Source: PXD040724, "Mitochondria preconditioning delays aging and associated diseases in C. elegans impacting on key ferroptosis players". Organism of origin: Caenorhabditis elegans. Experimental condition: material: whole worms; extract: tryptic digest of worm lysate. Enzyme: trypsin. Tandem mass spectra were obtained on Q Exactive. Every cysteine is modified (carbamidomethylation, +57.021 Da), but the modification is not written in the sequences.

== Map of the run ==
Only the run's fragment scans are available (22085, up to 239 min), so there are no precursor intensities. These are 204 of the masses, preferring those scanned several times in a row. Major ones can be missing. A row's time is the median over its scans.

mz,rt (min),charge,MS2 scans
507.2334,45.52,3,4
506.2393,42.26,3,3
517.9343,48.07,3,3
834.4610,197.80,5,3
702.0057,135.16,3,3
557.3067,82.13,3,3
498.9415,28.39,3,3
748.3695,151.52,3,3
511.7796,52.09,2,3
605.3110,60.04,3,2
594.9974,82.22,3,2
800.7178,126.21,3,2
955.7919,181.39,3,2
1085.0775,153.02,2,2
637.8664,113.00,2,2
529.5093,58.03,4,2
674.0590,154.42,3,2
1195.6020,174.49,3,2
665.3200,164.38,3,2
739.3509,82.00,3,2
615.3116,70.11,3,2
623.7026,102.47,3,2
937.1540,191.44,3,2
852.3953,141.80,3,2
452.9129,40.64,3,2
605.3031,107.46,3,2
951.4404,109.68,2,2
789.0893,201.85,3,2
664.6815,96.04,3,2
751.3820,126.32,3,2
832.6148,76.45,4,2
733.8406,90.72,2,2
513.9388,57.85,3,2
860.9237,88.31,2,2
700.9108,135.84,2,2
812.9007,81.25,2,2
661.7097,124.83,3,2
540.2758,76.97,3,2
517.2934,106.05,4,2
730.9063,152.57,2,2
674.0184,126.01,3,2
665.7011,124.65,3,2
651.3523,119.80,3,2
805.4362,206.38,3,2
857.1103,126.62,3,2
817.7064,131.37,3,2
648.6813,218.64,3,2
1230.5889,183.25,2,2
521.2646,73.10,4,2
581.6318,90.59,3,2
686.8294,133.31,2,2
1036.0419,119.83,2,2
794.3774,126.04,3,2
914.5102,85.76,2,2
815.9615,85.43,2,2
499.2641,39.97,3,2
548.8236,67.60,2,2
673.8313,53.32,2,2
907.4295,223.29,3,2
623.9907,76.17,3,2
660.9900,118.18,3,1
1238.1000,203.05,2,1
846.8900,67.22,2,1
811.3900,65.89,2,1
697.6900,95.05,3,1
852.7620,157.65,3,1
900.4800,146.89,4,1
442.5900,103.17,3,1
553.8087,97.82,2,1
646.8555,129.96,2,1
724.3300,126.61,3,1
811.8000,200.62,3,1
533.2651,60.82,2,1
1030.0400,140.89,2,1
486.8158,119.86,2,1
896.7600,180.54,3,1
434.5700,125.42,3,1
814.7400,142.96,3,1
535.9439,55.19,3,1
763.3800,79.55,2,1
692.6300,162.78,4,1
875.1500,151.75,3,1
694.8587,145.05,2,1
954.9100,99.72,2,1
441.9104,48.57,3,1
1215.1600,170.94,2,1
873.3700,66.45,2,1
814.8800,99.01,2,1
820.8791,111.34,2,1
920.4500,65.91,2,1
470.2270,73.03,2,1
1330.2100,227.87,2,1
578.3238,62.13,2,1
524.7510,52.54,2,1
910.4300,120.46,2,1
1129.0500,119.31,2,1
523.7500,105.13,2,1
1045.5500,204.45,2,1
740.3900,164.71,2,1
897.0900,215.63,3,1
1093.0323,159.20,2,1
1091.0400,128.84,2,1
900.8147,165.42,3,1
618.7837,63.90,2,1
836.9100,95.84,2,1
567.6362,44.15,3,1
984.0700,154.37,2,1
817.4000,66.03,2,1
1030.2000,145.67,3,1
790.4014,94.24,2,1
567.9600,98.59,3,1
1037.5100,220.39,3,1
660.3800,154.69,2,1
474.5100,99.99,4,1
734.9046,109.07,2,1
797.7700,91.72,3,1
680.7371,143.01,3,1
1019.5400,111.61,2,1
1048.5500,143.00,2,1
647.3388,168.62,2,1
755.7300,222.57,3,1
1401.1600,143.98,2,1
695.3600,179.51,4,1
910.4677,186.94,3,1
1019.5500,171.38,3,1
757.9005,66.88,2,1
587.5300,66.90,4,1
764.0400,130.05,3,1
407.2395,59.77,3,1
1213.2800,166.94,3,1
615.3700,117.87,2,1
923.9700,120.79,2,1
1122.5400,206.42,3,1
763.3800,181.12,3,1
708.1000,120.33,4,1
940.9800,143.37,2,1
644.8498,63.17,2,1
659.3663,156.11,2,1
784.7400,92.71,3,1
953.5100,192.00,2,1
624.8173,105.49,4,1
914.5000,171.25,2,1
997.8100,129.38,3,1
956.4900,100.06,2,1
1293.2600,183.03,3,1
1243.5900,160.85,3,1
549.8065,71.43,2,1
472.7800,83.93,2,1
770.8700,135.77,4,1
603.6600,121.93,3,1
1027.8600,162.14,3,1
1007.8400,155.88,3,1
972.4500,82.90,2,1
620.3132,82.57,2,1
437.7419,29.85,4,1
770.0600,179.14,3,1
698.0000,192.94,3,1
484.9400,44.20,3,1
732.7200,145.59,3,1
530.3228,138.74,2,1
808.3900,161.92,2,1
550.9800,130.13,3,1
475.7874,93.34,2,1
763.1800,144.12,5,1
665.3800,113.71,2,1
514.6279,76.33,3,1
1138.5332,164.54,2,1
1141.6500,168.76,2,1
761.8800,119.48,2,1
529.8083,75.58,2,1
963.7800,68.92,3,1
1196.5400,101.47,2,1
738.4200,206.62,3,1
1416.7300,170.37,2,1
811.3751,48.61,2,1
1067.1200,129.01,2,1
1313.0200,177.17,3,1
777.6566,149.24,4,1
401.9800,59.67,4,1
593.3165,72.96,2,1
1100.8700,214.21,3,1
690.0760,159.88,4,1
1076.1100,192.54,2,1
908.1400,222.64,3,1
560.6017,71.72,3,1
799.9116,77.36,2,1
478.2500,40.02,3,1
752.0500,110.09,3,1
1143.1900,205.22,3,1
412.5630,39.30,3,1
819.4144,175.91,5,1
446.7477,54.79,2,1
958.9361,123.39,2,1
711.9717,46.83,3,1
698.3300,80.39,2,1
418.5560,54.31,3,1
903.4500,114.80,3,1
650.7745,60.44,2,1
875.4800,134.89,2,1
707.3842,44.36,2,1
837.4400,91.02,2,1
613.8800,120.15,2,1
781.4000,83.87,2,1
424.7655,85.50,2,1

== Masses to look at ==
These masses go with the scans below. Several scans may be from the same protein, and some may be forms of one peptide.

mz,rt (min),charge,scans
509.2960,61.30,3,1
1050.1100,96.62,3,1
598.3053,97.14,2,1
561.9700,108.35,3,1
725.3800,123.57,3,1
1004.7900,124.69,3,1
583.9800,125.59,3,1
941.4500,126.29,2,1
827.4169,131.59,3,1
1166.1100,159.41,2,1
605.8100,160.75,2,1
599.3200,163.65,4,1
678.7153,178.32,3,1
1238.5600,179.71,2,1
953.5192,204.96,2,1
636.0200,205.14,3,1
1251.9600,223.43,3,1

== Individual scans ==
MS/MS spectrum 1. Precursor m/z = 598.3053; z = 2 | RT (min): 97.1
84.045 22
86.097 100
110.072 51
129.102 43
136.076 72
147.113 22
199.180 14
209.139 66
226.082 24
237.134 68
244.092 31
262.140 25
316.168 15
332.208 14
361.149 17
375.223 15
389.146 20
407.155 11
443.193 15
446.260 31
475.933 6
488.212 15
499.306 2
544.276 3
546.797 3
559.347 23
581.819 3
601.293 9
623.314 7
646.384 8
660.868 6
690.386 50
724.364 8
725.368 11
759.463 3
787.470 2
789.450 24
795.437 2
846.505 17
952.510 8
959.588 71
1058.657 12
Ion assignments: 147.113 y1 +K, 262.140 y2 +D, 375.223 y3 +I, 446.260 y4 +A, 559.347 y5 +I, 690.386 y6 +M, 789.450 y7 +V, 952.510 y8 +Y, 244.092 b2 +EN, 407.155 b3 +Y, 129.102 y1-H2O, 226.082 b2-H2O, 389.146 b3-H2O, 488.212 b4-H2O, 316.168 int MIA, 84.045 immonium E-H2O, 86.097 immonium L/I, 136.076 immonium Y
Suggested sequence: ENYVMIAIDK - very high
Protein: ATP-dependent RNA helicase glh-1 (glh-1, P34689)
Probably mixed in: HVLSLSGLLTR (2+), giving 237.134 b2, 646.384 y6, 846.505 y8, 959.588 y9, 1058.657 y10

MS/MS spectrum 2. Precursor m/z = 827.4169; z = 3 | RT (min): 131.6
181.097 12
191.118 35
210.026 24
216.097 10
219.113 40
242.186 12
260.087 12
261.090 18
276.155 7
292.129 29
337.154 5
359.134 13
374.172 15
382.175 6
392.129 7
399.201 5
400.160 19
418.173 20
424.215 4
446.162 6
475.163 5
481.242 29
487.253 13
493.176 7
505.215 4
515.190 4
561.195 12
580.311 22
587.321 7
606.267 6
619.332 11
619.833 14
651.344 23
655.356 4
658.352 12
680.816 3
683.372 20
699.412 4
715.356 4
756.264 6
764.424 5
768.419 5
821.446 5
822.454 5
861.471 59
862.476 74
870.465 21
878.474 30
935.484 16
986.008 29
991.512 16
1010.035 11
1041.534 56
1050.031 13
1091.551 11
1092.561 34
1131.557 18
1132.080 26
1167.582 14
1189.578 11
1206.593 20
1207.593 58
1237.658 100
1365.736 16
Ion assignments: 424.215 y3 +YNK, 481.242 y4 +G, 580.311 y5 +V, 651.344 y6 +A, 764.424 y7 +L, 821.446 y8 +G, 878.474 y9 +G, 1041.534 y10 +Y, 1237.658 y12 +PV, 619.332 y12 2+, 1365.736 y13 +K, 683.372 y13 2+, 935.484 y17 2+, 986.008 y18 2+ +T, 1050.031 y19 2+ +Q, 1131.557 y20 2+ +Y, 219.113 b2 +FA, 382.175 b3 +Y, 1167.582 b21 2+, 991.512 b18-H2O 2+, 191.118 a2, 242.186 int IK, 261.090 int ME, 292.129 int YQ, 374.172 int MEI, 392.129 int MME, 493.176 int TMME, 505.215 int MMEI, 587.321 int PVYGGL, 619.833 y12 2+ isotope, 822.454 y8 isotope
Suggested sequence: FAYQTMMEIKPVYGGLAVGYNK - very high
Protein: ATP-dependent RNA helicase glh-1 (glh-1, P34689)
Probably mixed in: SDGWDTEPFELVEK (2+), giving 260.087 b3, 276.155 y2, 561.195 b5, 861.471 y7, 1206.593 y10

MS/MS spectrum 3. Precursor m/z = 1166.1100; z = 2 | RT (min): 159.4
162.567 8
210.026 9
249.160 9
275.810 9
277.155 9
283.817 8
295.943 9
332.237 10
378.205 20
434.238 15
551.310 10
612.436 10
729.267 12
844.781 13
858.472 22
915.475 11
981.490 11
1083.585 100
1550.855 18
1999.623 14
Ion assignments: none made
Suggested sequence: no peptide assigned

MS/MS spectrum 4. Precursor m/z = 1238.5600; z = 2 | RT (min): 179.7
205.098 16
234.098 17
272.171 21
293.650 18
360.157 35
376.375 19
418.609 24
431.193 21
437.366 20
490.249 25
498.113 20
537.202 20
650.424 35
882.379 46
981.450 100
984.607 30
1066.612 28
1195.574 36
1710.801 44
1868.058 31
Ion assignments: 272.171 y2 +PR, 490.249 y4 +SM, 882.379 y7 +NYD, 981.450 y8 +V, 1195.574 y10 +TI, 1710.801 y15, 360.157 b3 +MID, 431.193 b4 +A, 205.098 int GF
Suggested sequence: MIDAMGFGTDIETIVNYDSMPR - high
Protein: ATP-dependent RNA helicase glh-1 (glh-1, P34689)

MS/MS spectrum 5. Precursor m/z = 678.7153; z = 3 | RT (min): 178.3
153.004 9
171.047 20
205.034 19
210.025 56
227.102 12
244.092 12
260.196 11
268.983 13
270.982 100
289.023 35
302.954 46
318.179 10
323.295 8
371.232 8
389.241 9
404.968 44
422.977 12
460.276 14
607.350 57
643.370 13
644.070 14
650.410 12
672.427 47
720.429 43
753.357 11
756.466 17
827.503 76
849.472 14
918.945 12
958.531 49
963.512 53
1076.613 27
Ion assignments: 260.196 y2 +LK, 389.241 y3 +E, 460.276 y4 +A, 607.350 y5 +F, 720.429 y6 +L, 849.472 y7 +E, 963.512 y8 +N, 1076.613 y9 +I, 643.370 b6, 756.466 b7 +L, 827.503 b8 +A, 958.531 b9 +M, 371.232 y3-H2O, 244.092 int NE
Suggested sequence: KVNTLSLAMINELFAELK - very high
Protein: Enoyl-CoA hydratase domain-containing protein 3, mitochondrial (ech-2, D1MN80)

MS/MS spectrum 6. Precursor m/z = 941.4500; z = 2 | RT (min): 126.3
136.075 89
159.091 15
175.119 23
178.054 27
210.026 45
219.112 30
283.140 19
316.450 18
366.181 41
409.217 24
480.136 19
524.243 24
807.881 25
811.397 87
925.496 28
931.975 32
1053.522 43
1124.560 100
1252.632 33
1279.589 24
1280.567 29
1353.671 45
Ion assignments: 175.119 y1 +R, 409.217 y3 +AY, 524.243 y4 +D, 811.397 y7 +STV, 1053.522 y9 +EL, 1124.560 y10 +A, 1252.632 y11 +Q, 1353.671 y12 +T, 219.112 b2 +AF, 366.181 b3 +F, 136.075 immonium Y
Suggested sequence: AFFYTQAELSTVDAYR - very high
Protein: Enoyl-CoA hydratase domain-containing protein 3, mitochondrial (ech-2, D1MN80)

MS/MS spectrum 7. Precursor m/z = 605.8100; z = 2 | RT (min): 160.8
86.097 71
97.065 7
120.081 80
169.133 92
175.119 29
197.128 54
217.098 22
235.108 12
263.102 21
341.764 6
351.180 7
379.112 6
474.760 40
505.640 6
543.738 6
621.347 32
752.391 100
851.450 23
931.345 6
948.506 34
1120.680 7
Ion assignments: 175.119 y1 +R, 621.347 y4 +FWI, 752.391 y5 +M, 851.450 y6 +V, 948.506 y7 +P, 474.760 y7 2+, 263.102 b2 +FD, 235.108 a2, 169.133 int PV-CO, 197.128 int PV, 86.097 immonium L/I, 120.081 immonium F
Suggested sequence: FDPVMFWIR - very high
Protein: Large ribosomal subunit protein mL37 (mrpl-37, O18199)

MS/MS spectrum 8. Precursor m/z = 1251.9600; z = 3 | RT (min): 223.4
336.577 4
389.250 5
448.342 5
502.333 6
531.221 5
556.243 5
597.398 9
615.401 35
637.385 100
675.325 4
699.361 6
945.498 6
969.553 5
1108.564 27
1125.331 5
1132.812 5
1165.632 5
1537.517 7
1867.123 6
Ion assignments: 389.250 y3 +LTR, 502.333 y4 +L, 945.498 y8, 1108.564 y9 +Y, 531.221 b5
Suggested sequence: AVCAEPLPDIYPISPVIDFSMDTIYNDDVLLTR via the M+1 peak - low
Protein: Large ribosomal subunit protein mL37 (mrpl-37, O18199), if the peptide is right

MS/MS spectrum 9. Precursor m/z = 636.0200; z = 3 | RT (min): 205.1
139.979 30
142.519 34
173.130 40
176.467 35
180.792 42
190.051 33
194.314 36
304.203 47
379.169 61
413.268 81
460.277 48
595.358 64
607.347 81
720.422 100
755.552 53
Compared with scan 5, the neutral mass is about 128.09 Da lighter. Recurring here: scan 5's y4, y5 and y6.
Ion assignments: 460.277 y4, 607.347 y5 +F, 720.422 y6 +L
Suggested sequence: VNTLSLAMINELFAELK - low
Protein: Enoyl-CoA hydratase domain-containing protein 3, mitochondrial (ech-2, D1MN80), if the peptide is right

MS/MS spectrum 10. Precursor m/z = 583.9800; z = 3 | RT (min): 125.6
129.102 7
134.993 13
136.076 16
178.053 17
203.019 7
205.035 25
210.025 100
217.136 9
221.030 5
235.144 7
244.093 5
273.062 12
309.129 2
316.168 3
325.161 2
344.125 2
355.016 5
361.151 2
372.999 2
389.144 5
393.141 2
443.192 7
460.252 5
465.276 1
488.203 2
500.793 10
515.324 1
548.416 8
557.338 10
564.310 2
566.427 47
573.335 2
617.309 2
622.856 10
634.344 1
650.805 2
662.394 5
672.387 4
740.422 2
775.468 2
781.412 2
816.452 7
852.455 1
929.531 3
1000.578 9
Against scan 1, this peptide measures about 554.32 Da heavier. Shared peaks include scan 1's b2. Moved by the same mass: that scan's y2 to 816.452 (y8 here), y3 to 929.531 (y9 here), y4 to 1000.578 (y10 here).
Ion assignments: 460.252 y5, 573.335 y6 +I, 816.452 y8 +DK, 929.531 y9 +I, 465.276 y9 2+, 1000.578 y10 +A, 500.793 y10 2+, 557.338 y11 2+ +I, 622.856 y12 2+ +M, 672.387 y13 2+ +V, 244.093 b2 +EN, 129.102 y1-H2O, 389.144 b3-H2O, 316.168 int MIA, 136.076 immonium Y
Suggested sequence: ENYVMIAIDKIGAANK - very high
Protein: ATP-dependent RNA helicase glh-1 (glh-1, P34689)

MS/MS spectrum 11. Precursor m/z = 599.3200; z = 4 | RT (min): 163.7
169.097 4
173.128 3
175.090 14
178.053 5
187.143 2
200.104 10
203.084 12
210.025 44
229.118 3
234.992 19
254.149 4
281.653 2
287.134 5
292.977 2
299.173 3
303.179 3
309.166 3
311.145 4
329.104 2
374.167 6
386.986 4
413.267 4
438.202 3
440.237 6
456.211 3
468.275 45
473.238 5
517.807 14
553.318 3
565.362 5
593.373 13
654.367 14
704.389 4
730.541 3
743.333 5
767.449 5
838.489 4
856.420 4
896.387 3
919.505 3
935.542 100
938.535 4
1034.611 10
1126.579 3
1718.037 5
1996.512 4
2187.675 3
Ion assignments: 303.179 y3 +GAR, 440.237 y4 +H, 553.318 y5 +I, 654.367 y6 +T, 767.449 y7 +I, 838.489 y8 +A, 935.542 y9 +P, 468.275 y9 2+, 1034.611 y10 +V, 517.807 y10 2+, 704.389 y14 2+, 203.084 b2 +AM, 743.333 b8-H2O, 856.420 b9-H2O, 175.090 a2, 169.097 int PA, 200.104 int AQ, 287.134 int SAQ, 299.173 int AQV, 374.167 int SSAQ
Suggested sequence: AMADTLASILSSAQVPAITIHGAR - high
Protein: ATP-dependent RNA helicase glh-1 (glh-1, P34689) (or a close relative)

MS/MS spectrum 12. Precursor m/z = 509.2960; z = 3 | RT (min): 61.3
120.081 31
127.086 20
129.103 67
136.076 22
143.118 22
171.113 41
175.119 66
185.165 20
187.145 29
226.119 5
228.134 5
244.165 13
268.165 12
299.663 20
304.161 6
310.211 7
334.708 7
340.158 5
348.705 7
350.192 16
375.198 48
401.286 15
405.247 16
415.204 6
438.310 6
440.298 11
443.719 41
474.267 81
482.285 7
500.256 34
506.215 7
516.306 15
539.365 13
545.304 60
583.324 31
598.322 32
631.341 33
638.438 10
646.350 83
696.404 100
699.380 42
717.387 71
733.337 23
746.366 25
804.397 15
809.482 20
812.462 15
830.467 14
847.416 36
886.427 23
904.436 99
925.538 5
Ion assignments: 175.119 y1 +R, 304.161 y2 +E, 375.198 y3 +A, 474.267 y4 +V, 545.304 y5 +A, 646.350 y6 +T, 717.387 y7 +A, 830.467 y8 +I, 583.324 b6, 696.404 b7 +L, 348.705 b7 2+, 809.482 b8 +I, 405.247 b8 2+, 699.380 y7-H2O, 350.192 y7-H2O 2+, 812.462 y8-H2O, 925.538 y9-H2O, 482.285 b10-H2O 2+, 143.118 int AV-CO, 171.113 int AV, 310.211 int PVL, 438.310 int KPVL
Suggested sequence: NGSKPVLIATAVAER - very high
Protein: ATP-dependent RNA helicase glh-1 (glh-1, P34689) (or a close relative)

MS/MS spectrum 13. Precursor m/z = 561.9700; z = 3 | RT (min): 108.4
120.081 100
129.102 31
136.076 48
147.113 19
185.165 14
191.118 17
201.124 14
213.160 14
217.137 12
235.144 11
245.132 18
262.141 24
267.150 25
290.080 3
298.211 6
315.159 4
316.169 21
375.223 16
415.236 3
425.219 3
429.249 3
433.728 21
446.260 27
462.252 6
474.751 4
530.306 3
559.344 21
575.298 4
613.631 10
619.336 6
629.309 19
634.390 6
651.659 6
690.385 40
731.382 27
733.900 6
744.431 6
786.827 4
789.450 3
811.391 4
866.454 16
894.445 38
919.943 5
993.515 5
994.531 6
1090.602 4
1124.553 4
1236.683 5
Ion assignments: 147.113 y1 +K, 262.141 y2 +D, 375.223 y3 +I, 446.260 y4 +A, 559.344 y5 +I, 690.385 y6 +M, 789.450 y7 +V, 731.382 b6, 894.445 b7 +Y, 993.515 b8 +V, 1124.553 b9 +M, 129.102 y1-H2O, 191.118 a2, 866.454 a7, 217.137 int MI-CO, 245.132 int MI, 298.211 int IAI, 316.169 int MIA, 415.236 int VMIA, 120.081 immonium F, 136.076 immonium Y
Suggested sequence: AFLRENYVMIAIDK via the M+1 peak - very high
Protein: ATP-dependent RNA helicase glh-1 (glh-1, P34689)

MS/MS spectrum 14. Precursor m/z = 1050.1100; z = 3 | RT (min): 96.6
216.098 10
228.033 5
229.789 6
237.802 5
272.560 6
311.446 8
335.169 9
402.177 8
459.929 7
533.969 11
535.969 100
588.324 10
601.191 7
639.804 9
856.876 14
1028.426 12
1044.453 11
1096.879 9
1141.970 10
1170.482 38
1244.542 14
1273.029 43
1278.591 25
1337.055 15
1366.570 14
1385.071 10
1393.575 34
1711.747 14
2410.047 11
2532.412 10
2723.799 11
Ion assignments: 588.324 y5, 1278.591 y13, 639.804 y13 2+, 1711.747 y18, 1141.970 y24 2+, 1170.482 y25 2+ +G, 1393.575 y31 2+, 216.098 b3 +TGG, 1385.071 y31-NH3 2+, 402.177 b5-H2O, 1044.453 prec-NH3 3+
Suggested sequence: TGGFGGGAGFGNNGGNDGFGGDGGFGGGEERGPMK - low
Protein: ATP-dependent RNA helicase glh-1 (glh-1, P34689), if the peptide is right

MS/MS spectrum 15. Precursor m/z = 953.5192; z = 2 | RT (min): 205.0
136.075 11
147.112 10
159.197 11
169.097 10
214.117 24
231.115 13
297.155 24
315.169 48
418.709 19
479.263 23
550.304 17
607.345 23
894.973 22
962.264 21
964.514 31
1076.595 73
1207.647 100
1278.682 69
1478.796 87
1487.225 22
Ion assignments: 147.112 y1 +K, 607.345 y5, 1076.595 y9, 1207.647 y10 +M, 1278.682 y11 +A, 1478.796 y13 +SL, 214.117 b2 +VN, 315.169 b3 +T, 894.973 y16-H2O 2+, 297.155 b3-H2O
Suggested sequence: VNTLSLAMINELFAELK - very high
Protein: Enoyl-CoA hydratase domain-containing protein 3, mitochondrial (ech-2, D1MN80)

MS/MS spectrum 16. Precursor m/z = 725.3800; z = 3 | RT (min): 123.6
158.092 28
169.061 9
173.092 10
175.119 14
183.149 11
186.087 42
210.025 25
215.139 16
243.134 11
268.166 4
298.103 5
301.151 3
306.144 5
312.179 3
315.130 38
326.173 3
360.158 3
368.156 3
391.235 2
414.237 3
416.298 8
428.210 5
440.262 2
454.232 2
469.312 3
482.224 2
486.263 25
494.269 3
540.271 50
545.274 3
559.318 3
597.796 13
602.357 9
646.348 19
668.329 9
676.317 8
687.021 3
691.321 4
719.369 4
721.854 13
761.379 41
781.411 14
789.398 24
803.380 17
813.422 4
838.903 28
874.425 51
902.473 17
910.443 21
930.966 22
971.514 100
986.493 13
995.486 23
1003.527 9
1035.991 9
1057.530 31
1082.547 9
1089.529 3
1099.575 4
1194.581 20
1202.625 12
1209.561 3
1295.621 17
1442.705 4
Ion assignments: 175.119 y1 +R, 559.318 y5, 646.348 y6 +S, 761.379 y7 +D, 971.514 y9 +PI, 486.263 y9 2+, 1099.575 y10 +Q, 545.274 b5, 676.317 b6 +M, 789.398 b7 +L, 902.473 b8 +L, 1003.527 b9 +T, 1202.625 b11 +AQ, 158.092 y1-NH3, 1082.547 y10-NH3, 986.493 b9-NH3, 1057.530 b10-NH3, 719.369 prec-NH3 3+, 301.151 int TAQ, 326.173 int PID, 360.158 int DML, 414.237 int LTAQ, 454.232 int QPID
Suggested sequence: KVAMDMLLTAQPIDSEAALR via the M+1 peak - very high
Protein: Enoyl-CoA hydratase domain-containing protein 3, mitochondrial (ech-2, D1MN80)

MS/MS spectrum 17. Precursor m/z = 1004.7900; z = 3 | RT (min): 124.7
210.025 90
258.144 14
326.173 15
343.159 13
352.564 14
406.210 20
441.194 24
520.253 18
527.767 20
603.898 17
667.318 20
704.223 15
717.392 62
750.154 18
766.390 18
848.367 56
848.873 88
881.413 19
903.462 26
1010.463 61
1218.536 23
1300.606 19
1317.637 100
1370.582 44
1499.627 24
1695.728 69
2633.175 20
Ion assignments: 406.210 y3 +MQK, 520.253 y4 +N, 667.318 y5 +F, 766.390 y6 +V, 881.413 y7 +D, 1010.463 y8 +E, 1370.582 y11 +DNM, 1499.627 y12 +E, 1695.728 y14 +PV, 848.367 y14 2+, 1317.637 b13, 1300.606 b13-NH3, 258.144 a3, 343.159 int GVEG, 441.194 int PVED, 848.873 y14 2+ isotope
Suggested sequence: EGVEGEGPKATYVPVEDNMEDVFNMQK - high
Protein: ATP-dependent RNA helicase glh-1 (glh-1, P34689)

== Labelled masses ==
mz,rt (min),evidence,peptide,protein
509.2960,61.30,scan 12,NGSKPVLIATAVAER,glh-1 (or a close relative)
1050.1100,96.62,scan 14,TGGFGGGAGFGNNGGNDGFGGDGGFGGGEERGPMK (uncertain),"glh-1, if the peptide is right"
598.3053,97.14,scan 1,ENYVMIAIDK,glh-1
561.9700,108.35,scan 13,AFLRENYVMIAIDK via the M+1 peak,glh-1
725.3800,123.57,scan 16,KVAMDMLLTAQPIDSEAALR via the M+1 peak,ech-2
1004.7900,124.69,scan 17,EGVEGEGPKATYVPVEDNMEDVFNMQK,glh-1
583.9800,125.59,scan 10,ENYVMIAIDKIGAANK,glh-1
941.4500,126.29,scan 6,AFFYTQAELSTVDAYR,ech-2
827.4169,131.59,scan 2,FAYQTMMEIKPVYGGLAVGYNK,glh-1
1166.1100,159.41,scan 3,unknown,-
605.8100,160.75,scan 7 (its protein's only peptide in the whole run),FDPVMFWIR,mrpl-37 (rests on one peptide)
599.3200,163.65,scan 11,AMADTLASILSSAQVPAITIHGAR,glh-1 (or a close relative)
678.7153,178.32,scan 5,KVNTLSLAMINELFAELK,ech-2
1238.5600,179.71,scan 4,MIDAMGFGTDIETIVNYDSMPR,glh-1
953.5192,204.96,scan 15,VNTLSLAMINELFAELK,ech-2
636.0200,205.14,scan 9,VNTLSLAMINELFAELK (uncertain),"ech-2, if the peptide is right"
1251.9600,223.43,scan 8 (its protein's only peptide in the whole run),AVCAEPLPDIYPISPVIDFSMDTIYNDDVLLTR via the M+1 peak (uncertain),"mrpl-37, if the peptide is right (rests on one peptide)"

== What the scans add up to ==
- Scans 1, 2, 4, 10, 11, 12, 13 and 17: 8 peptides of ATP-dependent RNA helicase glh-1 (glh-1, P34689). These scans cover residues 285-311, 441-462, 504-525, 548-567, 617-640 and 654-668 of its 763 residues. 2 of the peptides could also come from a close relative. Scan 14 may belong here too.
- Scans 5, 6, 15 and 16: 4 peptides of Enoyl-CoA hydratase domain-containing protein 3, mitochondrial (ech-2, D1MN80). These scans cover residues 38-55, 183-202 and 239-254 of its 297 residues. Scan 9 may belong here too.